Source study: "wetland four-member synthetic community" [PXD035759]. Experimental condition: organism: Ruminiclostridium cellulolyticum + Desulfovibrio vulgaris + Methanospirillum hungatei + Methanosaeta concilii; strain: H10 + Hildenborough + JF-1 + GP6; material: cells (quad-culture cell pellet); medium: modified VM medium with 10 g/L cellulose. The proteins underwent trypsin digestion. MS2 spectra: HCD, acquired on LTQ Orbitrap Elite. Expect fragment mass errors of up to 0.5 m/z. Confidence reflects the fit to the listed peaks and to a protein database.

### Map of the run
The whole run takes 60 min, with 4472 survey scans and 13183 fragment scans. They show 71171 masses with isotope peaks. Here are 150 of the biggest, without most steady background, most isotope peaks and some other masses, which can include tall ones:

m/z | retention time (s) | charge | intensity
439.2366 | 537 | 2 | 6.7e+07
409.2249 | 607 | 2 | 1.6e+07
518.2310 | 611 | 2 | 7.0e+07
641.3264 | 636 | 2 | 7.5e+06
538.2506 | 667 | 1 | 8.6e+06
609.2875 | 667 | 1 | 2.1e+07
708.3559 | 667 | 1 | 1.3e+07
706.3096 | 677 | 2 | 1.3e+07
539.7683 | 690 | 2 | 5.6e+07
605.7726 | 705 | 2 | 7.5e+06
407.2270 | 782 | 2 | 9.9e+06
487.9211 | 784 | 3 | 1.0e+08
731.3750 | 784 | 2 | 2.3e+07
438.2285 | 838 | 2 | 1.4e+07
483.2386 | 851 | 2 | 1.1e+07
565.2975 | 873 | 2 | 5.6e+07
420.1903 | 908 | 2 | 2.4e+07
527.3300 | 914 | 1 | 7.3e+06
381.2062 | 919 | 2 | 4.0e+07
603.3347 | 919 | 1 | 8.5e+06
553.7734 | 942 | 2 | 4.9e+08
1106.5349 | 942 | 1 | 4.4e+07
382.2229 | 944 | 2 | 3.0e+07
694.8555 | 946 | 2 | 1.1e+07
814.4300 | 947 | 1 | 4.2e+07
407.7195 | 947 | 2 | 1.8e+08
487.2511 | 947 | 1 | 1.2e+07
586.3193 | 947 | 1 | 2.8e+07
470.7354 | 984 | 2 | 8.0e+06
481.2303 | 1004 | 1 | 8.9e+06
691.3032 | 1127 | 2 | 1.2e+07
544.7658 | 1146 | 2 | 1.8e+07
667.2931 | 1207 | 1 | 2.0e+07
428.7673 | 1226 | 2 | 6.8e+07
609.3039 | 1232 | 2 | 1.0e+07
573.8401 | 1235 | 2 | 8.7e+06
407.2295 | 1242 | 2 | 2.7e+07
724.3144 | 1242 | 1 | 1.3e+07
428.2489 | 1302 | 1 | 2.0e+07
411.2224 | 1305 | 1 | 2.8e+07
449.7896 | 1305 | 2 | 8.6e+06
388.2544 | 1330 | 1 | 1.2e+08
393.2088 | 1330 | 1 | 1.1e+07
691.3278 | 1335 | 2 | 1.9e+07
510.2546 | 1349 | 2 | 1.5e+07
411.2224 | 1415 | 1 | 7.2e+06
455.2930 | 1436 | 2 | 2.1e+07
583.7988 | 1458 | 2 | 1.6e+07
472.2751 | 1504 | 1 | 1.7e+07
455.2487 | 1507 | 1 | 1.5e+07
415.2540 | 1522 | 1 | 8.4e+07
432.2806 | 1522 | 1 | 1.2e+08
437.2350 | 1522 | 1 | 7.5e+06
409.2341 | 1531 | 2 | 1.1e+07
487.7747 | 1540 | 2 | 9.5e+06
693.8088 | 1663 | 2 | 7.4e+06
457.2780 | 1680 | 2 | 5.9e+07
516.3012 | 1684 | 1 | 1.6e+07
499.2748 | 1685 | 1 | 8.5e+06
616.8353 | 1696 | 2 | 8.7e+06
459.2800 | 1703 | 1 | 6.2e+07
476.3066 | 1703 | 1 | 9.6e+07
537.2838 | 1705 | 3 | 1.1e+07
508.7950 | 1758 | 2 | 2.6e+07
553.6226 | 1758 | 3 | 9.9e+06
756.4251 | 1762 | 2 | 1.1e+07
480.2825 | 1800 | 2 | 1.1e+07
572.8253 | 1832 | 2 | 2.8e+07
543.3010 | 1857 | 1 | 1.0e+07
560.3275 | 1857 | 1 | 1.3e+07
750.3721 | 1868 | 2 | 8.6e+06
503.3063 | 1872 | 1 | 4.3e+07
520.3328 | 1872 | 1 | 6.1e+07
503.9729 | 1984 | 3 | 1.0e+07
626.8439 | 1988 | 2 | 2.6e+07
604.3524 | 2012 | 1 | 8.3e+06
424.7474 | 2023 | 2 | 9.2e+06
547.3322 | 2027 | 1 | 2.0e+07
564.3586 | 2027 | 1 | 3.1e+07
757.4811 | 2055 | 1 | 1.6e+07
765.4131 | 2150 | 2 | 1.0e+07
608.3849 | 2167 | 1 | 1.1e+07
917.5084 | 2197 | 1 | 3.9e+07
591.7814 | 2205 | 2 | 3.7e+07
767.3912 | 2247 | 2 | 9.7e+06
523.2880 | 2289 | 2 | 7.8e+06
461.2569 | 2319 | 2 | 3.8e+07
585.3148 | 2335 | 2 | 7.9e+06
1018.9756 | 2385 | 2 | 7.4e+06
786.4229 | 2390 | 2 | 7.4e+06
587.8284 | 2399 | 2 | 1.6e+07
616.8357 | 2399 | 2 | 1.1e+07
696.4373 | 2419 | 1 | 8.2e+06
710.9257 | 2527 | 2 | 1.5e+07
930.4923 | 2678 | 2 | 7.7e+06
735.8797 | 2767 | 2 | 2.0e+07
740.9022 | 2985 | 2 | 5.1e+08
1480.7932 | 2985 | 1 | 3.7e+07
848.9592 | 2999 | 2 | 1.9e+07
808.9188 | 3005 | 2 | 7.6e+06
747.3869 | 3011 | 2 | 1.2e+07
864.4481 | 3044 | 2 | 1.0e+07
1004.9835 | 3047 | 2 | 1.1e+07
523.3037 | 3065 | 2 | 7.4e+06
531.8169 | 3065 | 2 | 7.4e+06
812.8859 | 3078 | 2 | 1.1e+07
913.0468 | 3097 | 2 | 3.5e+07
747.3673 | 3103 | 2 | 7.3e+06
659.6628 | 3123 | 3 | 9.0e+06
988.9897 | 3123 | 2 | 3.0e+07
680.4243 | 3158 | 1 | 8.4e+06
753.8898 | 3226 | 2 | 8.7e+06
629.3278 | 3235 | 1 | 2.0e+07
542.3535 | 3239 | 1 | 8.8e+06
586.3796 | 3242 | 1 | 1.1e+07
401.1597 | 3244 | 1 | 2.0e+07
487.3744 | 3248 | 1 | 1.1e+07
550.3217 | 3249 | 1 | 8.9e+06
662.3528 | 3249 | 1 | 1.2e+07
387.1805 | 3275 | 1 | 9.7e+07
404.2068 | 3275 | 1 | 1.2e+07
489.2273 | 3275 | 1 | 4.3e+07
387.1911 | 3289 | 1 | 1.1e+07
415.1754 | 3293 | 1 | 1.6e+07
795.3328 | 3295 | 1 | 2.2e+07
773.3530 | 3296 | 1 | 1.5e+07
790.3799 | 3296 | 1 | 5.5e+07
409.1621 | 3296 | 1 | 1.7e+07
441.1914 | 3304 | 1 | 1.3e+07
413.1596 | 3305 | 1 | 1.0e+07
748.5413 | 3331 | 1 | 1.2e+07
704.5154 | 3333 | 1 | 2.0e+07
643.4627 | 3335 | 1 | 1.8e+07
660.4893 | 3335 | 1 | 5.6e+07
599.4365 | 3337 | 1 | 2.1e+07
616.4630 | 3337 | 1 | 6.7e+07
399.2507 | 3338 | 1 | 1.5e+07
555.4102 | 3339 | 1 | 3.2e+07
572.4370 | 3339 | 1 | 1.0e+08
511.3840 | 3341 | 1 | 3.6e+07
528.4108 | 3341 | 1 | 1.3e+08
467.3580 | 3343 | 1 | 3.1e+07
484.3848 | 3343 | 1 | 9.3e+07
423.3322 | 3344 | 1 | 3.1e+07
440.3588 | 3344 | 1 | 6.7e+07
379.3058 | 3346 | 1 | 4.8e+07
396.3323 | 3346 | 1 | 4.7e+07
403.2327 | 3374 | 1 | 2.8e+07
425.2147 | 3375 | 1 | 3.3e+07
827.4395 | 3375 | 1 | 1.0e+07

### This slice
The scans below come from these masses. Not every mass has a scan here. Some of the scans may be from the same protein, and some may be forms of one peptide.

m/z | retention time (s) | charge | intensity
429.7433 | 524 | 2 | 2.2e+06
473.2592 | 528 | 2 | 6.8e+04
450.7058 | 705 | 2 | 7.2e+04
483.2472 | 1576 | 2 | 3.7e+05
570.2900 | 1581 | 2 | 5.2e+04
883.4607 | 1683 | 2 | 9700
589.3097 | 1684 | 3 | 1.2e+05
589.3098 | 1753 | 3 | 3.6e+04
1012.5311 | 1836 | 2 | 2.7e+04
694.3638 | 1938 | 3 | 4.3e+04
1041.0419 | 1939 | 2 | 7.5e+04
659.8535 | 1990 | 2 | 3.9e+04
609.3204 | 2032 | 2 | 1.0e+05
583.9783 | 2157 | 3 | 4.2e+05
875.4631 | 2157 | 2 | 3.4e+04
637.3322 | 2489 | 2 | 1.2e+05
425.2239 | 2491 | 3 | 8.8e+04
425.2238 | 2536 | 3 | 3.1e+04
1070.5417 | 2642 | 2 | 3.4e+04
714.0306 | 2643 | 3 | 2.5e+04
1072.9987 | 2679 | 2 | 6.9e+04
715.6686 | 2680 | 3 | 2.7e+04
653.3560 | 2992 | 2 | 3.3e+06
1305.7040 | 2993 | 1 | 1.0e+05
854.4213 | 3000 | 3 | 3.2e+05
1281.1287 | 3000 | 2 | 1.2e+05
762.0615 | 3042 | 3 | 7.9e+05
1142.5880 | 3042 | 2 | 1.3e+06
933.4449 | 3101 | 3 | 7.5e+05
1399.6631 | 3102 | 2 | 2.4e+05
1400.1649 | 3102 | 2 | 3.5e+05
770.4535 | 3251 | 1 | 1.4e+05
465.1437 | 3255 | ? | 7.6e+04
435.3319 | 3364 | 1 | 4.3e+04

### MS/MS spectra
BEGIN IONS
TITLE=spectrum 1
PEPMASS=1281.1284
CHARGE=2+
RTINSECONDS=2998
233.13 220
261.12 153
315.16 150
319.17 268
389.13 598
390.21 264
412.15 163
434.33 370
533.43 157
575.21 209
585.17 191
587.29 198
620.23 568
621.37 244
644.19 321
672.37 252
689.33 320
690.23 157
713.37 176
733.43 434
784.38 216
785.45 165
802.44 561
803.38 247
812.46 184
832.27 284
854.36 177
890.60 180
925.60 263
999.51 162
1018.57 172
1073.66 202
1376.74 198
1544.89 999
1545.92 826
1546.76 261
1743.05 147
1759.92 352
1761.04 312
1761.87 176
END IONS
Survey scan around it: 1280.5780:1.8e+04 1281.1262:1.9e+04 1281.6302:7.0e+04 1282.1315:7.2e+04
First choice: PYQWNISQPASTDIQVLSVDGDK
Conf.: near certain, 99%
Other possibilities: none
Protein: Glycoside hydrolase family 43 (Ccel_1972, B8I3H7)
Peak annotations: 1544.89 -> y15, 1545.92 -> y15 iso1, 389.13 -> b3, 620.23 -> y6, 802.44 -> b6, 733.43 -> y7, 434.33 -> y4, 1759.92 -> y17, 689.33 -> b5, 1761.04 -> y17 iso1, 319.17 -> y3, 672.37 -> b5-NH3, 803.38 -> b6 iso1, 621.37 -> y6 iso1, 233.13 -> a2, 784.38 -> b6-H2O, 575.21 -> b4, 1073.66 -> y10, 1376.74 -> y13, 999.51 -> b8-H2O, 533.43 -> y5, 690.23 -> b5 iso1, 261.12 -> b2

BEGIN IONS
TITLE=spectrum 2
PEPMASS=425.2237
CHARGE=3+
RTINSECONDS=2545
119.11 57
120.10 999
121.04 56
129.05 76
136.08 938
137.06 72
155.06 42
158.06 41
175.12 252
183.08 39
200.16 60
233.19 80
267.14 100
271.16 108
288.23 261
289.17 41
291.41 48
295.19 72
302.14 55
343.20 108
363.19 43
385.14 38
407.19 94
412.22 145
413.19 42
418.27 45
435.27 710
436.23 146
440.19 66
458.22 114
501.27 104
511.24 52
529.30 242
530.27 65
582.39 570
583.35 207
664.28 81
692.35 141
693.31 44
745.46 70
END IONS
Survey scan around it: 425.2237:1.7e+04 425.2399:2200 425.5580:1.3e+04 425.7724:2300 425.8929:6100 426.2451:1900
First choice: KVDDAYFFIR
Conf.: near certain, 99%
Other possibilities: none
Protein: Small ribosomal subunit protein uS2 (rpsB, B8I6D2)
Peak annotations: 120.10 -> imm F, 136.08 -> imm Y, 435.27 -> y3, 582.39 -> y4, 288.23 -> y2, 175.12 -> y1, 529.30 -> b5, 583.35 -> y4 iso1, 436.23 -> y3 iso1, 692.35 -> b6, 458.22 -> b4, 271.16 -> y2-NH3, 343.20 -> b3, 745.46 -> y5, 440.19 -> b4-H2O, 530.27 -> b5 iso1, 200.16 -> a2, 511.24 -> b5-H2O, 418.27 -> y3-NH3, 693.31 -> b6 iso1

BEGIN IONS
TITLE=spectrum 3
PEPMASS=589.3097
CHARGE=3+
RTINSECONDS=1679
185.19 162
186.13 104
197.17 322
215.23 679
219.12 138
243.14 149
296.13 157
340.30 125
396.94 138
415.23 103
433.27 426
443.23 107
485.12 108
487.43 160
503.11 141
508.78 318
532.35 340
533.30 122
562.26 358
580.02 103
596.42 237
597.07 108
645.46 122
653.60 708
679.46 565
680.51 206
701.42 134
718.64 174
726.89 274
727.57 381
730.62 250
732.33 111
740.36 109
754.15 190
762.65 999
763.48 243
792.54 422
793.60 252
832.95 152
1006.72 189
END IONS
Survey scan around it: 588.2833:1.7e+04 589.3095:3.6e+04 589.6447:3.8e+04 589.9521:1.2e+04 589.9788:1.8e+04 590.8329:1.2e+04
First choice: EIAM(+15.99)NGQDVLFVGTKK
Conf.: near certain, 99%
Other possibilities: none
Protein: Small ribosomal subunit protein uS2 (rpsB, B8I6D2)
Peak annotations: 762.65 -> y14++, 653.60 -> y12++, 215.23 -> a2, 679.46 -> y6, 433.27 -> y4, 792.54 -> y7, 532.35 -> y5, 508.78 -> y14+++, 726.89 -> y13++, 793.60 -> y7 iso1, 596.42 -> y11++, 680.51 -> y6 iso1, 1006.72 -> y9, 296.13 -> b3-H2O, 243.14 -> b2, 396.94 -> y7++, 340.30 -> y6++, 533.30 -> y5 iso1, 732.33 -> a7, 485.12 -> y13+++, 443.23 -> b4-H2O, 415.23 -> y4-H2O

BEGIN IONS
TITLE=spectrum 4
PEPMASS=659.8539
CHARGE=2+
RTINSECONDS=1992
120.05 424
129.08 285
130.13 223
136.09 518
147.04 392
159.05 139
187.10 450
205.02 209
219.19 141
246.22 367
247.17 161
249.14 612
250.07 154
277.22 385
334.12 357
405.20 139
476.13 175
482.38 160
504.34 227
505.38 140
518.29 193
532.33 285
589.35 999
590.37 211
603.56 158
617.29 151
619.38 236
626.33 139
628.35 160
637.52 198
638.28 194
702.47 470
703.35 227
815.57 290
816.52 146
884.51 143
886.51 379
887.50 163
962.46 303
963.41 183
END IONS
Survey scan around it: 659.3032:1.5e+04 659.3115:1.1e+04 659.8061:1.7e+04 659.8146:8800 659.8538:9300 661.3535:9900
First choice: GEFVAIIGPSGSGK
Conf.: near certain, 99%
Other possibilities: none
Protein: ABC transporter related (Ccel_1151, B8I008)
Peak annotations: 589.35 -> y7, 702.47 -> y8, 187.10 -> b2, 120.05 -> imm F, 147.04 -> y1, 886.51 -> y10, 334.12 -> b3, 815.57 -> y9, 129.08 -> y1-H2O, 532.33 -> y6, 703.35 -> y8 iso1, 504.34 -> b5, 590.37 -> y7 iso1, 887.50 -> y10 iso1, 617.29 -> b6, 816.52 -> y9 iso1, 884.51 -> b9, 405.20 -> a4, 159.05 -> a2

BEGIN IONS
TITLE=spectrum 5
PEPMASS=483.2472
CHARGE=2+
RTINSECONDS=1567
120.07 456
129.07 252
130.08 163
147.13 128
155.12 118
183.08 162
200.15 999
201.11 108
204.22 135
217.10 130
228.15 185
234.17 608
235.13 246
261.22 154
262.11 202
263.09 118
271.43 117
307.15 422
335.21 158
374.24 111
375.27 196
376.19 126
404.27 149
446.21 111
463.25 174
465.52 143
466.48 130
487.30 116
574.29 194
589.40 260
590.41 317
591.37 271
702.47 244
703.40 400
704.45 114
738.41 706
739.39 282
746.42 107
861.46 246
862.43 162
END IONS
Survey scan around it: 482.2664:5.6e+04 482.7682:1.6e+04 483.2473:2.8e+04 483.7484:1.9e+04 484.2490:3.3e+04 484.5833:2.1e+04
First choice: NLFQQMGK
Conf.: near certain, 99%
Other possibilities: none
Protein: cellulase (Ccel_1060, B8I9G0)
Peak annotations: 200.15 -> a2, 738.41 -> y6, 120.07 -> imm F, 739.39 -> y6 iso1, 591.37 -> y5, 129.07 -> y1-H2O, 375.27 -> b3, 574.29 -> y5-NH3, 228.15 -> b2, 463.25 -> y4, 335.21 -> y3, 204.22 -> y2, 147.13 -> y1, 446.21 -> y4-NH3

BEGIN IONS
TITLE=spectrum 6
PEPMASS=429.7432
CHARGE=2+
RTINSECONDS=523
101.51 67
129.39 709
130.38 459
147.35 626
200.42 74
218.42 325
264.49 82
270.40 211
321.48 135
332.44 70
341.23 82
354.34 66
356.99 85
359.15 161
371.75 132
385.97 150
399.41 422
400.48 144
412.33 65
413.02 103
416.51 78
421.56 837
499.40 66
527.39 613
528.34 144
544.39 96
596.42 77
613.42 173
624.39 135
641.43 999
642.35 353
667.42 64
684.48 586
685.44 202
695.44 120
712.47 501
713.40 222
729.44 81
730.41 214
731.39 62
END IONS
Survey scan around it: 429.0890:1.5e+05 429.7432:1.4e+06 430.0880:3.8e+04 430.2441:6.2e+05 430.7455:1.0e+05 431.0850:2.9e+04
First choice: RLEQNAK
Conf.: near certain, 98%
Other possibilities: none
Protein: cellulase (Ccel_1060, B8I9G0)
Peak annotations: 641.43 -> b5, 129.39 -> a1 or y1-H2O, 147.35 -> y1, 527.39 -> b4, 712.47 -> b6, 399.41 -> b3, 642.35 -> b5 iso1, 218.42 -> y2, 713.40 -> b6 iso1, 270.40 -> b2, 400.48 -> b3 iso1, 528.34 -> b4 iso1, 624.39 -> b5-NH3, 321.48 -> b5++, 695.44 -> b6-NH3, 356.99 -> b6++, 264.49 -> b4++, 200.42 -> y2-H2O, 332.44 -> y3, 499.40 -> a4

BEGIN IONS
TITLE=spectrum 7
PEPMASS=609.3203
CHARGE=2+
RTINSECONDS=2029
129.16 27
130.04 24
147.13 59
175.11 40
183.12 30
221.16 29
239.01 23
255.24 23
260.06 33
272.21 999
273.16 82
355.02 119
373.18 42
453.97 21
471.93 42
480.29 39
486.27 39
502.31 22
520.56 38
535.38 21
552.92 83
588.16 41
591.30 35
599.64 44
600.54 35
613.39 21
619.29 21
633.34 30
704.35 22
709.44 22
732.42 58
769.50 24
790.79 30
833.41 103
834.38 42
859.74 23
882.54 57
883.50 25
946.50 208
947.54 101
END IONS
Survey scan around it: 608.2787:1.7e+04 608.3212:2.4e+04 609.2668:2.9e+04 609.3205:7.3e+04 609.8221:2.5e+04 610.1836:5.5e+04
First choice: LPGAM(+15.99)FVVDPR
Conf.: near certain, 98%
Other possibilities: none
Protein: Small ribosomal subunit protein uS2 (rpsB, B8I6D2)
Peak annotations: 272.21 -> y2, 946.50 -> b9, 947.54 -> b9 iso1, 552.92 -> y10++, 175.11 -> y1, 183.12 -> a2, 633.34 -> b6, 255.24 -> y2-NH3

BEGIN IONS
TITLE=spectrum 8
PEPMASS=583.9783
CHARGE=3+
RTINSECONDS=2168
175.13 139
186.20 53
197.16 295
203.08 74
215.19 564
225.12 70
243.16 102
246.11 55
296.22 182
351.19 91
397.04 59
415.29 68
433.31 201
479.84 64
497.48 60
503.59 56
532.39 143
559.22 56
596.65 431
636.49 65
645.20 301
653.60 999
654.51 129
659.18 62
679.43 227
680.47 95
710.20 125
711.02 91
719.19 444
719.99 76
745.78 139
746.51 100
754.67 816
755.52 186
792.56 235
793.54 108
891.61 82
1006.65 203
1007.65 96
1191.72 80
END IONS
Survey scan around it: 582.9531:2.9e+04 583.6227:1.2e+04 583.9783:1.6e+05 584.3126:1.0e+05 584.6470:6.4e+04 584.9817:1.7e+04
Against scan 3, the neutral mass is about 15.99 Da lighter. Recurring here: scan 3's y4, y5, y6, y7, y7++, y9, y11++ and y12++. Shifted by that mass, divided by the ion's charge: that scan's y13++ to 719.19, y14++ to 754.67.
First choice: EIAMNGQDVLFVGTKK
Conf.: near certain, 99%
Other possibilities: none
Protein: Small ribosomal subunit protein uS2 (rpsB, B8I6D2)
Peak annotations: 653.60 -> y12++, 754.67 -> y14++, 215.19 -> a2, 719.19 -> y13++, 596.65 -> y11++, 792.56 -> y7, 679.43 -> y6, 1006.65 -> y9, 433.31 -> y4, 296.22 -> b3-H2O, 532.39 -> y5, 793.54 -> y7 iso1, 243.16 -> b2, 1007.65 -> y9 iso1, 680.47 -> y6 iso1, 891.61 -> y8, 1191.72 -> y11, 225.12 -> b2-H2O, 415.29 -> y4-H2O, 397.04 -> y7++, 559.22 -> b5

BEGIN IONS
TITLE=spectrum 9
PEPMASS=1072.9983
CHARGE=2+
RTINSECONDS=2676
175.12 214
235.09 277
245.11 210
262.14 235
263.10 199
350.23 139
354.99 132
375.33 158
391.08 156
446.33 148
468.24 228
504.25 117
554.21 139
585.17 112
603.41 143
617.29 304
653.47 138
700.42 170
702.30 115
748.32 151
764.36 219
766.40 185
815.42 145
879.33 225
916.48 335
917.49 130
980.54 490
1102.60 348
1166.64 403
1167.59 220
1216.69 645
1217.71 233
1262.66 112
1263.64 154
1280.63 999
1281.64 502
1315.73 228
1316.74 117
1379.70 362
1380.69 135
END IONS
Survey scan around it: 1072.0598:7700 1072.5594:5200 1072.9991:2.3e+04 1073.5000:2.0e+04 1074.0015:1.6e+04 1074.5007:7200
First choice: VYSSTDLVNWTDM(+15.99)GNALSR
Conf.: near certain, 99%
Other possibilities: none
Protein: Glycoside hydrolase family 43 (Ccel_1972, B8I3H7)
Peak annotations: 1280.63 -> y11, 1281.64 -> y11 iso1, 980.54 -> y9, 1166.64 -> y10, 1379.70 -> y12, 617.29 -> y6, 235.09 -> a2, 262.14 -> y2, 879.33 -> y8, 1167.59 -> y10 iso1, 764.36 -> y7, 175.12 -> y1, 245.11 -> b2-H2O or y2-NH3, 766.40 -> b7, 375.33 -> y3, 1263.64 -> y11-NH3, 748.32 -> b7-H2O, 446.33 -> y4, 350.23 -> b3, 653.47 -> b6, 1380.69 -> y12 iso1, 1262.66 -> y11-H2O

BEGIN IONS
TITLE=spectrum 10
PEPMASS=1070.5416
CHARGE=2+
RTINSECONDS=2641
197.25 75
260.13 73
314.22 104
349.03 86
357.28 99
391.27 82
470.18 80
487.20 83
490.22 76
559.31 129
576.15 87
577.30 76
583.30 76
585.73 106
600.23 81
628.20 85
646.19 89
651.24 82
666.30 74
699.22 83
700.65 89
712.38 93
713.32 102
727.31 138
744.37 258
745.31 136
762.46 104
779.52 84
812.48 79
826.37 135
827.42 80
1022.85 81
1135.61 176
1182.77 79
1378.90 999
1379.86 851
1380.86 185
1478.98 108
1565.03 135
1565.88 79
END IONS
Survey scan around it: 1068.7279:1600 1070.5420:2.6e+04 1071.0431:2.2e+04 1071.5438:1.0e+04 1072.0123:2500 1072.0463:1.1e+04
First choice: MMQNASVPVIPGSDIIENPK
Conf.: very likely, 90%
Other possibilities: none
Protein: Biotin carboxylase (Ccel_0934, B8I940)
Peak annotations: 1378.90 -> y13, 1379.86 -> y13 iso1, 744.37 -> b7-H2O, 1565.03 -> y15, 559.31 -> b5-NH3, 762.46 -> b7, 713.32 -> y6, 646.19 -> b6-NH3, 576.15 -> b5, 487.20 -> y4 or b4-H2O, 391.27 -> b3, 600.23 -> y5, 470.18 -> y4-NH3, 1182.77 -> y11, 1565.88 -> y15 iso1, 583.30 -> y5-NH3

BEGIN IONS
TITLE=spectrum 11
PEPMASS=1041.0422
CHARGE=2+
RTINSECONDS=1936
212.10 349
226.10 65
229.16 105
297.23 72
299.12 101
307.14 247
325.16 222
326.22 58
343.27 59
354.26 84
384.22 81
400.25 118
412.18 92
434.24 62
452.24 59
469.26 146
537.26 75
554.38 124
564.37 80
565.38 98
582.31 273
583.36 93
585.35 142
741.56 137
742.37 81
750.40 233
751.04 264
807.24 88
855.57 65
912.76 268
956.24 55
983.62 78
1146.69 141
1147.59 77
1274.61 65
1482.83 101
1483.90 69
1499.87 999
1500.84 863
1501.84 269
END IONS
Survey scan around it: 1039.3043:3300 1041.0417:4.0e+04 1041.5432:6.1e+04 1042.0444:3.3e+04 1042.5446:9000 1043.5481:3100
First choice: GISPNIPQQYQNGVNAGPVK
Conf.: near certain, 99%
Other possibilities: none
Protein: cellulase (Ccel_1060, B8I9G0)
Peak annotations: 1499.87 -> y14, 1500.84 -> y14 iso1, 582.31 -> b6, 912.76 -> y17++, 750.40 -> y14++, 325.16 -> y3-H2O, 469.26 -> b5, 585.35 -> y6, 1146.69 -> y11, 741.56 -> y8, 554.38 -> a6, 400.25 -> y4, 229.16 -> y2-NH3, 1482.83 -> y14-NH3, 565.38 -> b6-NH3, 583.36 -> b6 iso1, 807.24 -> y15++ or b8, 742.37 -> y8 iso1, 564.37 -> b6-H2O, 983.62 -> y10, 1147.59 -> y11 iso1, 1483.90 -> y14-NH3 iso1, 1274.61 -> y12, 855.57 -> y9, 452.24 -> b5-NH3, 343.27 -> y3, 956.24 -> y18++

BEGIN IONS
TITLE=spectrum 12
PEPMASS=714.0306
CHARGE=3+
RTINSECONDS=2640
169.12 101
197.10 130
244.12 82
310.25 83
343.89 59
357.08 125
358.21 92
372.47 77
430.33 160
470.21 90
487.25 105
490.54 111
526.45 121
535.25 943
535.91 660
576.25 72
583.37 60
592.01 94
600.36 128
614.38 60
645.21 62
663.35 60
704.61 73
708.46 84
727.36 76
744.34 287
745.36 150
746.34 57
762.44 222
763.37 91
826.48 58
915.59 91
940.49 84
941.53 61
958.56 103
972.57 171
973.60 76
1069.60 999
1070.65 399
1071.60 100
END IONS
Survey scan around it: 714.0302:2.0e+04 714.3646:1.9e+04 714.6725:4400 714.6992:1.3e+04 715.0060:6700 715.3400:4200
The same neutral mass as scan 10, in a different charge state and at about the same time. Shared peaks include scan 10's b5, b7 and y5.
First choice: MMQNASVPVIPGSDIIENPK
Conf.: near certain, 99%
Other possibilities: none
Protein: Biotin carboxylase (Ccel_0934, B8I940)
Peak annotations: 1069.60 -> y10, 535.25 -> y10++, 1070.65 -> y10 iso1, 744.34 -> b7-H2O, 762.44 -> b7, 972.57 -> y9, 430.33 -> b8++, 745.36 -> b7-H2O iso1, 600.36 -> y5, 526.45 -> y10-H2O++, 487.25 -> y4 or b4-H2O, 958.56 -> b9, 592.01 -> y11++, 763.37 -> b7 iso1, 915.59 -> y8, 470.21 -> y4-NH3, 708.46 -> parent-H2O+++, 244.12 -> y2, 973.60 -> y9 iso1, 576.25 -> b5, 645.21 -> b6-H2O, 663.35 -> b6

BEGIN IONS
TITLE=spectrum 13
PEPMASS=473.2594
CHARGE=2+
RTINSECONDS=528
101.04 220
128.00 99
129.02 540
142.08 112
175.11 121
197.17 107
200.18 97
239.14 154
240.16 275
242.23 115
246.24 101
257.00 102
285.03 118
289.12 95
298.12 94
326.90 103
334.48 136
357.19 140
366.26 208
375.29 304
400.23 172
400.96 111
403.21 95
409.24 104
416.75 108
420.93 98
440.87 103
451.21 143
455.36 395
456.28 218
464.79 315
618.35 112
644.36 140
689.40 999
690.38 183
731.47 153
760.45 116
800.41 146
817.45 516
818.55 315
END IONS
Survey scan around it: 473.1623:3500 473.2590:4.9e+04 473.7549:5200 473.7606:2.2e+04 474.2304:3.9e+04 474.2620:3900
First choice: KQAQDSIR
Conf.: near certain, 99%
Other possibilities: none
Protein: Small ribosomal subunit protein uS2 (rpsB, B8I6D2)
Peak annotations: 689.40 -> y6, 817.45 -> y7, 818.55 -> y7 iso1, 375.29 -> y3, 240.16 -> b2-NH3, 101.04 -> a1, 690.38 -> y6 iso1, 239.14 -> b2-H2O, 800.41 -> y7-NH3, 175.11 -> y1, 618.35 -> y5, 409.24 -> y7++

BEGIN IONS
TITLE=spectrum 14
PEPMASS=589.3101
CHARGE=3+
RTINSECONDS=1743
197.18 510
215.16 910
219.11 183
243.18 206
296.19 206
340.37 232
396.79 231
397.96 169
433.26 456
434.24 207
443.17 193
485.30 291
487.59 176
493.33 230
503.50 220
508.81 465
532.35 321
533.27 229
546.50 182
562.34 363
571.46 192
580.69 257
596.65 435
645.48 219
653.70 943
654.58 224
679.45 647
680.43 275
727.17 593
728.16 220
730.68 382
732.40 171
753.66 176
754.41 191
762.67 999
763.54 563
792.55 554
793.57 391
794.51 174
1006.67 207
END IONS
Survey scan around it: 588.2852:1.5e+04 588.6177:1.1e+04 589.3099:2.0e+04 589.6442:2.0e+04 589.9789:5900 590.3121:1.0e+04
The same precursor as scan 3. The peaks in common include scan 3's y7++, y9, y11++, y12++, y13++, y13+++, y14++ and y14+++.
First choice: EIAM(+15.99)NGQDVLFVGTKK
Conf.: near certain, 99%
Other possibilities: none
Protein: Small ribosomal subunit protein uS2 (rpsB, B8I6D2)
Peak annotations: 762.67 -> y14++, 653.70 -> y12++, 215.16 -> a2, 679.45 -> y6, 727.17 -> y13++, 792.55 -> y7, 508.81 -> y14+++, 433.26 -> y4, 596.65 -> y11++, 532.35 -> y5, 485.30 -> y13+++, 680.43 -> y6 iso1, 340.37 -> y6++, 396.79 -> y7++, 1006.67 -> y9, 296.19 -> b3-H2O, 243.18 -> b2, 443.17 -> b4-H2O, 546.50 -> y15+++, 487.59 -> b9++, 732.40 -> a7

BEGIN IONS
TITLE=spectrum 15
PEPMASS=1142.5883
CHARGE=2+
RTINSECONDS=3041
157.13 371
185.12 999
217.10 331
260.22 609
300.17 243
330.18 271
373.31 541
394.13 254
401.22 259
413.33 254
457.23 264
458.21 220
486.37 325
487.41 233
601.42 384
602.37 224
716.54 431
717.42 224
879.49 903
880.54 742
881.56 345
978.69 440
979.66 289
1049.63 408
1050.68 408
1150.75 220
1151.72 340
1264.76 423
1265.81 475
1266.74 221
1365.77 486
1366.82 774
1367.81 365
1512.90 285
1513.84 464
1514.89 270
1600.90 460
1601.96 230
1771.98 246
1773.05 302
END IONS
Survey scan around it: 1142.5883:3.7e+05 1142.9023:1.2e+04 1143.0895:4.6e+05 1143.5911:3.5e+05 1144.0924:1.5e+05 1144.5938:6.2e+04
First choice: IALDTGNSFTNTAVYDDIIIK
Conf.: near certain, 99%
Other possibilities: none
Protein: Glycoside hydrolase family 43 (Ccel_1972, B8I3H7)
Peak annotations: 185.12 -> b2, 879.49 -> y7, 260.22 -> y2, 373.31 -> y3, 1365.77 -> y12, 978.69 -> y8, 716.54 -> y6, 1264.76 -> y11, 1049.63 -> y9, 1050.68 -> y19++, 601.42 -> y5, 157.13 -> a2, 486.37 -> y4, 979.66 -> y8 iso1, 1512.90 -> y13, 413.33 -> b4, 717.42 -> y6 iso1, 1150.75 -> y10

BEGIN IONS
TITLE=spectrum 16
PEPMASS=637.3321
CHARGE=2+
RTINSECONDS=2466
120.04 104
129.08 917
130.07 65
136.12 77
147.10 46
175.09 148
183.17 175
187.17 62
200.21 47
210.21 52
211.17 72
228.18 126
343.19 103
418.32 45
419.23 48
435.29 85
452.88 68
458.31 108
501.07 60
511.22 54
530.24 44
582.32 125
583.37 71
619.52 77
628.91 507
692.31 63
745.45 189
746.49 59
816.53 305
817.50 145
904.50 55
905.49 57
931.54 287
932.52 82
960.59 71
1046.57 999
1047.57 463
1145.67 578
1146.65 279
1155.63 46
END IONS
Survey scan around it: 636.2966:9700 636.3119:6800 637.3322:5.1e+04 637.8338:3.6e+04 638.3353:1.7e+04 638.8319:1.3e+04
The same neutral mass as scan 2, at another charge. Recurring here: scan 2's b3, b4, b6, y1, y3, y4 and y5.
First choice: KVDDAYFFIR
Conf.: near certain, 99%
Other possibilities: none
Protein: Small ribosomal subunit protein uS2 (rpsB, B8I6D2)
Peak annotations: 1046.57 -> y8, 1145.67 -> y9, 1047.57 -> y8 iso1, 816.53 -> y6, 931.54 -> y7, 1146.65 -> y9 iso1, 745.45 -> y5, 175.09 -> y1, 817.50 -> y6 iso1, 228.18 -> b2, 582.32 -> y4, 458.31 -> b4, 120.04 -> imm F, 343.19 -> b3, 435.29 -> y3, 932.52 -> y7 iso1, 136.12 -> imm Y, 211.17 -> b2-NH3, 692.31 -> b6, 746.49 -> y5 iso1, 511.22 -> b5-H2O, 210.21 -> b2-H2O, 200.21 -> a2, 418.32 -> y3-NH3

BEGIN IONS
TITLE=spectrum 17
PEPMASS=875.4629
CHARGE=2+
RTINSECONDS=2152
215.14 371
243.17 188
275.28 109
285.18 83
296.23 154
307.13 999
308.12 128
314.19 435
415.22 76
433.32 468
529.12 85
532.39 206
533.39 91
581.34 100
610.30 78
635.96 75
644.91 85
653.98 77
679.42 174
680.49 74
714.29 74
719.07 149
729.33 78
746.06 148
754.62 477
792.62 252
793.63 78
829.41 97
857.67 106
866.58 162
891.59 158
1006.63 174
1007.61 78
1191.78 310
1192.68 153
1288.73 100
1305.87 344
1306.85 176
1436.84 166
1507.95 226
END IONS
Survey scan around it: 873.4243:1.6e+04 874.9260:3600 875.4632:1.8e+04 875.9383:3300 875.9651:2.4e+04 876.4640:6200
The same neutral mass as scan 8, at another charge and at about the same time. Shared peaks include scan 8's y5, y6, y7, y8, y9, y11, y13++ and y14++.
First choice: EIAMNGQDVLFVGTKK
Conf.: near certain, 99%
Other possibilities: none
Protein: Small ribosomal subunit protein uS2 (rpsB, B8I6D2)
Peak annotations: 754.62 -> y14++, 433.32 -> y4, 314.19 -> b3, 215.14 -> a2, 1305.87 -> y12, 1191.78 -> y11, 792.62 -> y7, 1507.95 -> y14, 532.39 -> y5, 243.17 -> b2, 1306.85 -> y12 iso1, 1006.63 -> y9, 679.42 -> y6, 1436.84 -> y13, 866.58 -> parent-H2O++, 891.59 -> y8, 296.23 -> b3-H2O, 1192.68 -> y11 iso1, 719.07 -> y13++, 275.28 -> y2, 1288.73 -> y12-NH3, 533.39 -> y5 iso1, 793.63 -> y7 iso1, 1007.61 -> y9 iso1, 415.22 -> y4-H2O, 680.49 -> y6 iso1

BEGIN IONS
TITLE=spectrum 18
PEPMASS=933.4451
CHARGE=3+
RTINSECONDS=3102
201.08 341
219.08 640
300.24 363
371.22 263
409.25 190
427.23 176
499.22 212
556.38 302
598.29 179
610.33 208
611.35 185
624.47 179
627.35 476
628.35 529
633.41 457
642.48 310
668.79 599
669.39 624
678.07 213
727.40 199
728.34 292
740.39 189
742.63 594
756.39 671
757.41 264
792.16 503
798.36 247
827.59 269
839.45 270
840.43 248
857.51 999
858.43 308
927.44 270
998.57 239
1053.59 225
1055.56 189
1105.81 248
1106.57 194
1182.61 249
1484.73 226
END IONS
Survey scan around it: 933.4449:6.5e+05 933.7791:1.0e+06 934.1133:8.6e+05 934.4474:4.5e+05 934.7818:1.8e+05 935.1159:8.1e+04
First choice: QGEQLAETPVETAEVAEEAQVAVEAAE
Conf.: very likely, 90%
Other possibilities: none
Protein: Small ribosomal subunit protein uS2 (rpsB, B8I6D2)
Peak annotations: 857.51 -> b8, 756.39 -> b7, 219.08 -> y2, 668.79 -> b13-H2O++, 742.63 -> b14++, 792.16 -> b15++, 627.35 -> b6, 201.08 -> y2-H2O, 642.48 -> b12++, 858.43 -> b8 iso1, 556.38 -> b5, 728.34 -> a7, 927.44 -> parent-H2O+++, 839.45 -> b8-H2O, 827.59 -> b16++, 757.41 -> b7 iso1, 1182.61 -> b11, 1105.81 -> b21++, 798.36 -> y8-H2O, 998.57 -> y10-H2O, 1053.59 -> b10, 678.07 -> b13++, 610.33 -> b6-NH3

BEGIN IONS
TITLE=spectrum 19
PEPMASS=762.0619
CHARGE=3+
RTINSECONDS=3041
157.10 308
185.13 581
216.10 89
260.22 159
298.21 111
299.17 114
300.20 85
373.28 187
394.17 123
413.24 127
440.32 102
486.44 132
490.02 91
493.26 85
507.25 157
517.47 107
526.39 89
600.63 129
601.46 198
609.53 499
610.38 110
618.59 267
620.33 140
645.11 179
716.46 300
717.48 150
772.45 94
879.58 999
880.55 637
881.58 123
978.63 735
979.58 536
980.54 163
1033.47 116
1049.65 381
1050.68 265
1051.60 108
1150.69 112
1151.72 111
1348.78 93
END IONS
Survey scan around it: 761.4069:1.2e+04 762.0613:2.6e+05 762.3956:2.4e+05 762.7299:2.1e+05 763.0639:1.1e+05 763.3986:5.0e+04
The same neutral mass as scan 15, in a different charge state and at about the same time. The peaks in common include scan 15's y3, y4, y5, y6, y7, y8, y9 and y10.
First choice: IALDTGNSFTNTAVYDDIIIK
Conf.: near certain, 99%
Other possibilities: none
Protein: Glycoside hydrolase family 43 (Ccel_1972, B8I3H7)
Peak annotations: 879.58 -> y7, 978.63 -> y8, 880.55 -> y7 iso1, 185.13 -> b2, 979.58 -> y8 iso1, 609.53 -> b12-H2O++, 1049.65 -> y9, 157.10 -> a2, 716.46 -> y6, 618.59 -> b12++, 601.46 -> y5, 373.28 -> y3, 645.11 -> b13-H2O++, 260.22 -> y2, 717.48 -> y6 iso1, 486.44 -> y4, 413.24 -> b4, 1150.69 -> y10, 298.21 -> b3, 440.32 -> y7++, 772.45 -> b8, 1348.78 -> y12-NH3, 490.02 -> y8++

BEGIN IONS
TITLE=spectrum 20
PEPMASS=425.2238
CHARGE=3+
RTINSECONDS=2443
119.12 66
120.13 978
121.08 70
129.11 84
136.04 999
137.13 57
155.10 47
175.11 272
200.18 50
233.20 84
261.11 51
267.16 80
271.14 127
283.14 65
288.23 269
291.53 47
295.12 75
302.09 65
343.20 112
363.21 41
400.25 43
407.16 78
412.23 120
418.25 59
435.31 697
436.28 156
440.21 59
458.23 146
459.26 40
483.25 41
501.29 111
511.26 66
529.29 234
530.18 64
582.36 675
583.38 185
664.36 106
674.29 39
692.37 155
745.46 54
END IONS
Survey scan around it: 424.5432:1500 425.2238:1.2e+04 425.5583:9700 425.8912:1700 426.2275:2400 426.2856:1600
The same neutral mass as scan 16, in a different charge state and at about the same time. The peaks in common include that scan's b3, b4, b6, y1, y3, y4 and y5.
First choice: KVDDAYFFIR
Conf.: near certain, 99%
Other possibilities: none
Protein: Small ribosomal subunit protein uS2 (rpsB, B8I6D2)
Peak annotations: 136.04 -> imm Y, 120.13 -> imm F, 435.31 -> y3, 582.36 -> y4, 175.11 -> y1, 288.23 -> y2, 529.29 -> b5, 583.38 -> y4 iso1, 436.28 -> y3 iso1, 692.37 -> b6, 458.23 -> b4, 271.14 -> y2-NH3, 343.20 -> b3, 511.26 -> b5-H2O, 530.18 -> b5 iso1, 418.25 -> y3-NH3, 440.21 -> b4-H2O, 745.46 -> y5, 200.18 -> a2, 459.26 -> b4 iso1, 674.29 -> b6-H2O

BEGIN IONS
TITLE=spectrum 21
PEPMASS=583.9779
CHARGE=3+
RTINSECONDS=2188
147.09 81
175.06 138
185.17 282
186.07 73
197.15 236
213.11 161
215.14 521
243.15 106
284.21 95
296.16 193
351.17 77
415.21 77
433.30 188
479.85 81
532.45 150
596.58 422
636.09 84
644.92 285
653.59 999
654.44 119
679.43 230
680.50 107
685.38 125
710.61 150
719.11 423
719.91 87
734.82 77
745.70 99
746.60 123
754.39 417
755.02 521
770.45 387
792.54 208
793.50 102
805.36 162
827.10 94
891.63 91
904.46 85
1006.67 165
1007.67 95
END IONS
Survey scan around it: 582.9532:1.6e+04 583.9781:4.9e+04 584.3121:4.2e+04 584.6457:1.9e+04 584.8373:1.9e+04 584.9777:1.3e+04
Same neutral mass as scan 17, in a different charge state. Recurring here: scan 17's y4, y5, y6, y7, y8, y9, y13++ and y14++.
First choice: EIAMNGQDVLFVGTKK
Conf.: near certain, 99%
Other possibilities: none
Protein: Small ribosomal subunit protein uS2 (rpsB, B8I6D2)
Peak annotations: 653.59 -> y12++, 215.14 -> a2, 719.11 -> y13++, 596.58 -> y11++, 754.39 -> y14++, 679.43 -> y6, 792.54 -> y7, 296.16 -> b3-H2O, 433.30 -> y4, 1006.67 -> y9, 532.45 -> y5, 680.50 -> y6 iso1, 243.15 -> b2, 793.50 -> y7 iso1, 1007.67 -> y9 iso1, 891.63 -> y8, 147.09 -> y1, 479.85 -> b9++ or y13+++, 415.21 -> y4-H2O

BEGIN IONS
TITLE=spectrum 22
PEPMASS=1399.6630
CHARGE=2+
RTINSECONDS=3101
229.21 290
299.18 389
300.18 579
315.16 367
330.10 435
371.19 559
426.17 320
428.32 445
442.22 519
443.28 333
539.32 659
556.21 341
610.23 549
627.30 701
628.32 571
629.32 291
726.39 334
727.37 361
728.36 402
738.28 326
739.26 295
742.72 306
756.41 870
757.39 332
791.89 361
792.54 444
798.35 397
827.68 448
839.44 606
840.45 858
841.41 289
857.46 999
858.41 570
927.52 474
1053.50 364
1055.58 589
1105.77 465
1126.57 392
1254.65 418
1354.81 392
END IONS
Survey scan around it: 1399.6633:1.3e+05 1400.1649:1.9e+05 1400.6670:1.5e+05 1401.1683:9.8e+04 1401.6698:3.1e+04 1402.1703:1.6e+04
The same neutral mass as scan 18, in a different charge state and at about the same time. The peaks in common include that scan's b5, b6, b7, b8 and b10.
First choice: QGEQLAETPVETAEVAEEAQVAVEAAE
Conf.: very likely, 90%
Other possibilities: none
Protein: Small ribosomal subunit protein uS2 (rpsB, B8I6D2)
Peak annotations: 857.46 -> b8, 756.41 -> b7, 840.45 -> b8-NH3, 627.30 -> b6, 539.32 -> b5-NH3, 839.44 -> b8-H2O, 858.41 -> b8 iso1, 610.23 -> b6-NH3, 1354.81 -> b13, 315.16 -> b3, 1053.50 -> b10, 556.21 -> b5, 757.39 -> b7 iso1, 426.17 -> b4-NH3, 841.41 -> b8-NH3 iso1

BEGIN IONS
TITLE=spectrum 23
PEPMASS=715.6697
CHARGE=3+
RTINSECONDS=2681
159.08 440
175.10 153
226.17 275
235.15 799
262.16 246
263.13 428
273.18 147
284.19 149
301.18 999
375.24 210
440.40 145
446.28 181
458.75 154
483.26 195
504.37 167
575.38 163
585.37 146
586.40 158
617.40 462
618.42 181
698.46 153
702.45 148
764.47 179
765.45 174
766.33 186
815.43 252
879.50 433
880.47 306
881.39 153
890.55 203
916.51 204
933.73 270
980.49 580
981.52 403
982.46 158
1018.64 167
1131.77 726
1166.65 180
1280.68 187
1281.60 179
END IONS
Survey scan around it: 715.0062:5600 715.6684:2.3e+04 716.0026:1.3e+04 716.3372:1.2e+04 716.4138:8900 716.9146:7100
The same neutral mass as scan 9, in a different charge state and at about the same time. Shared peaks include scan 9's y3, y4, y6, y7, y8, y9, y10 and y11.
First choice: VYSSTDLVNWTDM(+15.99)GNALSR
Conf.: near certain, 99%
Other possibilities: none
Protein: Glycoside hydrolase family 43 (Ccel_1972, B8I3H7)
Peak annotations: 235.15 -> a2, 980.49 -> y9, 617.40 -> y6, 159.08 -> imm W, 879.50 -> y8, 263.13 -> b2, 981.52 -> y9 iso1, 880.47 -> y8 iso1, 933.73 -> b17-H2O++ or y17-NH3++, 262.16 -> y2, 375.24 -> y3, 1280.68 -> y11, 766.33 -> b7, 446.28 -> y4, 618.42 -> y6 iso1, 1166.65 -> y10, 1281.60 -> y11 iso1, 764.47 -> y7, 175.10 -> y1, 440.40 -> y8++

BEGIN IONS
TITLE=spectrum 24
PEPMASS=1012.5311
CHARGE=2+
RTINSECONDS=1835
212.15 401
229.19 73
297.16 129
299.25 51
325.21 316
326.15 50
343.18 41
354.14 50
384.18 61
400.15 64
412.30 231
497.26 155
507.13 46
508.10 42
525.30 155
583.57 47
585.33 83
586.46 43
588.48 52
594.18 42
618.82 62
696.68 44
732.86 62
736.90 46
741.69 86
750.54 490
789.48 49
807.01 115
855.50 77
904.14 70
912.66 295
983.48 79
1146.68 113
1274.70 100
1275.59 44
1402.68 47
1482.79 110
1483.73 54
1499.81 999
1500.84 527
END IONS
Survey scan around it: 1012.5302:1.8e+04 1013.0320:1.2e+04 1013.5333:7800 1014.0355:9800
Against scan 11, the neutral mass is about 57.02 Da lighter. The peaks in common include scan 11's y4, y6, y9, y10, y11, y12, y14 and y17++. Shifted by that mass: scan 11's b5 to 412.30 (b4 here), b6 to 525.30 (b5 here).
First choice: ISPNIPQQYQNGVNAGPVK
Conf.: near certain, 99%
Other possibilities: none
Protein: cellulase (Ccel_1060, B8I9G0)
Peak annotations: 1499.81 -> y14, 1500.84 -> y14 iso1, 750.54 -> b7 or y14++, 325.21 -> y3-H2O, 912.66 -> y17++, 412.30 -> b4, 497.26 -> a5, 525.30 -> b5, 807.01 -> y15++, 1146.68 -> y11, 1482.79 -> y14-NH3, 1274.70 -> y12, 585.33 -> y6, 983.48 -> y10, 855.50 -> y9, 229.19 -> y2-NH3, 400.15 -> y4, 384.18 -> a4, 1483.73 -> y14-NH3 iso1, 1402.68 -> y13, 1275.59 -> y12 iso1, 586.46 -> y6 iso1, 343.18 -> y3

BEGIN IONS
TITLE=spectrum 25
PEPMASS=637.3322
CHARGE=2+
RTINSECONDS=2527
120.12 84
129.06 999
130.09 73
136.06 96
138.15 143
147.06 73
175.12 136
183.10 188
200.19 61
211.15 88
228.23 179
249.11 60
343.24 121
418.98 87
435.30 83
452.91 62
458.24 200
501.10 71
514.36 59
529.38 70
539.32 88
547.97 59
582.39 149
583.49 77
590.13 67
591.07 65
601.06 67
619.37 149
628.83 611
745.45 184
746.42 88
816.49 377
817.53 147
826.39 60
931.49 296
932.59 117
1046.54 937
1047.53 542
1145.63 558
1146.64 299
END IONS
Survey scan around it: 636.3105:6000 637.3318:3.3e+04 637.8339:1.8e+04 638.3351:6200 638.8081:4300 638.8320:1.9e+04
Same precursor as scan 16. Recurring here: that scan's y1, y3, y4, y5, y6, y7, y8 and y9.
First choice: KVDDAYFFIR
Conf.: near certain, 99%
Other possibilities: none
Protein: Small ribosomal subunit protein uS2 (rpsB, B8I6D2)
Peak annotations: 1046.54 -> y8, 1145.63 -> y9, 1047.53 -> y8 iso1, 816.49 -> y6, 1146.64 -> y9 iso1, 931.49 -> y7, 458.24 -> b4, 745.45 -> y5, 228.23 -> b2, 582.39 -> y4, 817.53 -> y6 iso1, 175.12 -> y1, 343.24 -> b3, 932.59 -> y7 iso1, 136.06 -> imm Y, 211.15 -> b2-NH3, 746.42 -> y5 iso1, 120.12 -> imm F, 435.30 -> y3, 529.38 -> b5, 200.19 -> a2

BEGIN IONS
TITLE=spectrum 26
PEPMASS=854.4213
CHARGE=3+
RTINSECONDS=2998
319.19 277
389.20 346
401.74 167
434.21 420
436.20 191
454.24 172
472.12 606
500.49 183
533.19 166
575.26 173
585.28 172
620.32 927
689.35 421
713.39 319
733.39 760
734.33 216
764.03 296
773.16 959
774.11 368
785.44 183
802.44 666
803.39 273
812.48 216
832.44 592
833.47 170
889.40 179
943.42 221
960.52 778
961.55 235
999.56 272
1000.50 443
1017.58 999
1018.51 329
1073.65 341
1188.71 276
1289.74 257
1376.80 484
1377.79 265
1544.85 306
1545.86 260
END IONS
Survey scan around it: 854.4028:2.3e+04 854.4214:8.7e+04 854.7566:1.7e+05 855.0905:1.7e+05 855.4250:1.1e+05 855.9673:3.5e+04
Same neutral mass as scan 1, in a different charge state and at about the same time. Shared peaks include that scan's y3, y4, y5, y6, y7, y10, y13 and y15.
First choice: PYQWNISQPASTDIQVLSVDGDK
Conf.: near certain, 99%
Other possibilities: none
Protein: Glycoside hydrolase family 43 (Ccel_1972, B8I3H7)
Peak annotations: 1017.58 -> b8, 773.16 -> y15++, 620.32 -> y6, 960.52 -> y9, 733.39 -> y7, 802.44 -> b6, 832.44 -> y8, 1376.80 -> y13, 1000.50 -> b8-NH3, 689.35 -> b5, 434.21 -> y4, 389.20 -> b3, 1073.65 -> y10, 1018.51 -> b8 iso1, 1544.85 -> y15, 764.03 -> y15-H2O++, 319.19 -> y3, 1188.71 -> y11, 803.39 -> b6 iso1, 999.56 -> b8-H2O, 1377.79 -> y13 iso1, 1545.86 -> y15 iso1, 1289.74 -> y12, 961.55 -> y9 iso1, 943.42 -> y9-NH3, 734.33 -> y7 iso1, 785.44 -> b6-NH3, 889.40 -> b7, 575.26 -> b4, 833.47 -> y8 iso1, 401.74 -> b6++, 533.19 -> y5

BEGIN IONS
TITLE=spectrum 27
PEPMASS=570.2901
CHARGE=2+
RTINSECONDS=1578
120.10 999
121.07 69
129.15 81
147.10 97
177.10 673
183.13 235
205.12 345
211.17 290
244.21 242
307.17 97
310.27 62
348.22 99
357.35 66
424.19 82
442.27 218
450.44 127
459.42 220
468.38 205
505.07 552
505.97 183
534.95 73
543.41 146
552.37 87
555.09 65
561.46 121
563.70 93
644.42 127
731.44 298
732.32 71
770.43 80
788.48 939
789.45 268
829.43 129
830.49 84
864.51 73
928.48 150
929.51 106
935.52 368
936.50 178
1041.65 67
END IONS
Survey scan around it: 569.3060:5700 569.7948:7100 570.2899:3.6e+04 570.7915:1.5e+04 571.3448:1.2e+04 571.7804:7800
First choice: GFFGSTTPTPK
Conf.: near certain, 99%
Other possibilities: none
Protein: cellulase (Ccel_1060, B8I9G0)
Peak annotations: 120.10 -> imm F, 788.48 -> y8, 177.10 -> a2, 935.52 -> y9, 205.12 -> b2, 731.44 -> y7, 789.45 -> y8 iso1, 244.21 -> y2, 459.42 -> y9-H2O++, 442.27 -> y4, 468.38 -> y9++, 936.50 -> y9 iso1, 543.41 -> y5, 644.42 -> y6, 561.46 -> parent-H2O++, 147.10 -> y1, 129.15 -> y1-H2O, 770.43 -> y8-H2O, 732.32 -> y7 iso1, 357.35 -> y7-H2O++

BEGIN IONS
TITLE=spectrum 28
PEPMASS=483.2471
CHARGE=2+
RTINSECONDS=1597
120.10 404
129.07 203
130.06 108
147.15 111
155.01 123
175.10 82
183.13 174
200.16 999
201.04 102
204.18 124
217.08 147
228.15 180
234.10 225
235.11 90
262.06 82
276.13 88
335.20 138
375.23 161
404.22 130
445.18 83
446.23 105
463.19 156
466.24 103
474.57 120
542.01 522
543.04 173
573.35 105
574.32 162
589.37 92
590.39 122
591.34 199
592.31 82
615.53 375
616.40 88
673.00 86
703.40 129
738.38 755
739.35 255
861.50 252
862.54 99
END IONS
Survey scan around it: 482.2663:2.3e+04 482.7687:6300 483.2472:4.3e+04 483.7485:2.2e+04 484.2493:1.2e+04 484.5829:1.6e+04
The same precursor as scan 5 and at about the same time. The peaks in common include that scan's b2, b3, y1, y2, y3, y4, y5 and y6.
First choice: NLFQQMGK
Conf.: near certain, 99%
Other possibilities: none
Protein: cellulase (Ccel_1060, B8I9G0)
Peak annotations: 200.16 -> a2, 738.38 -> y6, 120.10 -> imm F, 739.35 -> y6 iso1, 129.07 -> y1-H2O, 591.34 -> y5, 228.15 -> b2, 574.32 -> y5-NH3, 375.23 -> b3, 463.19 -> y4, 335.20 -> y3, 204.18 -> y2, 147.15 -> y1, 446.23 -> y4-NH3, 592.31 -> y5 iso1

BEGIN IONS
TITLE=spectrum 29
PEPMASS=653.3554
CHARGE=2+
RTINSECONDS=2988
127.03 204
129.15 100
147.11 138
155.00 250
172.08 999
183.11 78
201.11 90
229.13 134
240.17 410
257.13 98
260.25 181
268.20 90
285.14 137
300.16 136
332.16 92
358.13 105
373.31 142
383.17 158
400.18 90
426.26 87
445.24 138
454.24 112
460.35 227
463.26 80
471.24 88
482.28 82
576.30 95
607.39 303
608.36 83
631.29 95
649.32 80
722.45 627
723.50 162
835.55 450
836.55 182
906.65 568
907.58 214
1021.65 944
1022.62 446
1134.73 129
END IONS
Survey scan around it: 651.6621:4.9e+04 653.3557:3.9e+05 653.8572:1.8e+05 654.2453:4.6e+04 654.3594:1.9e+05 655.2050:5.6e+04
First choice: GNIDAIDFSLLK
Conf.: near certain, 99%
Other possibilities: none
Protein: cellulase (Ccel_1060, B8I9G0)
Peak annotations: 172.08 -> b2, 1021.65 -> y9, 722.45 -> y6, 906.65 -> y8, 835.55 -> y7, 1022.62 -> y9 iso1, 607.39 -> y5, 155.00 -> b2-NH3, 460.35 -> y4, 907.58 -> y8 iso1, 836.55 -> y7 iso1, 260.25 -> y2, 723.50 -> y6 iso1, 383.17 -> b4-NH3, 373.31 -> y3, 147.11 -> y1, 285.14 -> b3, 1134.73 -> y10, 454.24 -> b5-NH3, 129.15 -> y1-H2O, 257.13 -> a3, 268.20 -> b3-NH3, 400.18 -> b4, 471.24 -> b5, 608.36 -> y5 iso1

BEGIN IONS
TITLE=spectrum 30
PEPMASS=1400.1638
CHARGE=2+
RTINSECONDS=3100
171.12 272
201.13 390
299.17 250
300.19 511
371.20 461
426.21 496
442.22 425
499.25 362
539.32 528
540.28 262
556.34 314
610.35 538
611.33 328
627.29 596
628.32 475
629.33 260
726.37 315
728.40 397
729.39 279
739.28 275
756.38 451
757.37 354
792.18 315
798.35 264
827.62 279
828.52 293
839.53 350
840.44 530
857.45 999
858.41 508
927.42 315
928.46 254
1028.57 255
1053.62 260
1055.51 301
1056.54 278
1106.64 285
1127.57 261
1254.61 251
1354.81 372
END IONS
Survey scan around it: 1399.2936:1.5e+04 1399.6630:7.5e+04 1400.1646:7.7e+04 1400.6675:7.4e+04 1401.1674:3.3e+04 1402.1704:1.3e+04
First choice: QGEQLAETPVETAEVAEEAQVAVEAAE isolated at M+1
Conf.: toss-up, 60%
Other possibilities: none of these (toss-up, 40%)
Protein: Small ribosomal subunit protein uS2 (rpsB, B8I6D2), if the peptide is right
Peak annotations: 857.45 -> b8, 627.29 -> b6, 610.35 -> b6-NH3, 840.44 -> b8-NH3, 539.32 -> b5-NH3, 858.41 -> b8 iso1, 426.21 -> b4-NH3, 756.38 -> b7, 728.40 -> a7, 1354.81 -> b13, 556.34 -> b5, 739.28 -> b7-NH3, 798.35 -> y8-H2O, 1127.57 -> y11-H2O, 1053.62 -> b10

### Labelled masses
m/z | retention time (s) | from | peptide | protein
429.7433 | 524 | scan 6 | RLEQNAK | cellulase (B8I9G0)
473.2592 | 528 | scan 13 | KQAQDSIR | rpsB
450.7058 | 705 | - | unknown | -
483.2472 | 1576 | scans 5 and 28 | NLFQQMGK | cellulase (B8I9G0)
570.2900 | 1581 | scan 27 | GFFGSTTPTPK | cellulase (B8I9G0)
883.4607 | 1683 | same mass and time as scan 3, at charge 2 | EIAM(+15.99)NGQDVLFVGTKK | rpsB
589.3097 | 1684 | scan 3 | EIAM(+15.99)NGQDVLFVGTKK | rpsB
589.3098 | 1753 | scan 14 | EIAM(+15.99)NGQDVLFVGTKK | rpsB
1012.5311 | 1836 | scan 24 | ISPNIPQQYQNGVNAGPVK | cellulase (B8I9G0)
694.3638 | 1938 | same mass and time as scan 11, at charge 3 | GISPNIPQQYQNGVNAGPVK | cellulase (B8I9G0)
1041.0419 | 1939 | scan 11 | GISPNIPQQYQNGVNAGPVK | cellulase (B8I9G0)
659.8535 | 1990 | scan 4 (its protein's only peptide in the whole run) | GEFVAIIGPSGSGK | ABC transporter related (B8I008) (rests on one peptide)
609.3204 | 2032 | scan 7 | LPGAM(+15.99)FVVDPR | rpsB
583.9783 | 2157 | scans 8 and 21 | EIAMNGQDVLFVGTKK | rpsB
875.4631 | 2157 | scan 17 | EIAMNGQDVLFVGTKK | rpsB
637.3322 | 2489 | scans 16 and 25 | KVDDAYFFIR | rpsB
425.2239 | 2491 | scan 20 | KVDDAYFFIR | rpsB
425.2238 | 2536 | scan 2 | KVDDAYFFIR | rpsB
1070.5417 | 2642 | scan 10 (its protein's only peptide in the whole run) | MMQNASVPVIPGSDIIENPK | Biotin carboxylase (B8I940) (rests on one peptide)
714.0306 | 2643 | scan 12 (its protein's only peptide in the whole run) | MMQNASVPVIPGSDIIENPK | Biotin carboxylase (B8I940) (rests on one peptide)
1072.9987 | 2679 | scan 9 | VYSSTDLVNWTDM(+15.99)GNALSR | Glycoside hydrolase family 43 (B8I3H7)
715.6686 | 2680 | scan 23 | VYSSTDLVNWTDM(+15.99)GNALSR | Glycoside hydrolase family 43 (B8I3H7)
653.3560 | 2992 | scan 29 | GNIDAIDFSLLK | cellulase (B8I9G0)
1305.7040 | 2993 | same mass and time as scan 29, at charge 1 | GNIDAIDFSLLK | cellulase (B8I9G0)
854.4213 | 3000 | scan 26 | PYQWNISQPASTDIQVLSVDGDK | Glycoside hydrolase family 43 (B8I3H7)
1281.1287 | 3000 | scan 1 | PYQWNISQPASTDIQVLSVDGDK | Glycoside hydrolase family 43 (B8I3H7)
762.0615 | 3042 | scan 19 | IALDTGNSFTNTAVYDDIIIK | Glycoside hydrolase family 43 (B8I3H7)
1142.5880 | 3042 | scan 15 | IALDTGNSFTNTAVYDDIIIK | Glycoside hydrolase family 43 (B8I3H7)
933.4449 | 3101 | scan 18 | QGEQLAETPVETAEVAEEAQVAVEAAE | rpsB
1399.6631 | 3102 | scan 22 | QGEQLAETPVETAEVAEEAQVAVEAAE | rpsB
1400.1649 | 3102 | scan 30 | QGEQLAETPVETAEVAEEAQVAVEAAE isolated at M+1 (uncertain) | rpsB, if the peptide is right
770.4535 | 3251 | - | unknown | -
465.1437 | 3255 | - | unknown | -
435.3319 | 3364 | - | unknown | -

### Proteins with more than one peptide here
- Scans 1, 9, 15, 19, 23 and 26: 3 peptides of Glycoside hydrolase family 43 (Ccel_1972, B8I3H7). These scans cover residues 71-89, 338-360 and 481-501 of its 501 residues.
- Scans 2, 3, 7, 8, 13, 14, 16, 17, 18, 20, 21, 22 and 25: 5 peptides of Small ribosomal subunit protein uS2 (rpsB, B8I6D2). These scans cover residues 49-81, 157-167 and 226-252 of its 252 residues. Scan 30 may belong here too.
- Scans 5, 6, 11, 24, 27, 28 and 29: 6 peptides of cellulase (Ccel_1060, B8I9G0). These scans cover residues 52-58, 82-101, 126-133, 222-232 and 240-251 of its 295 residues.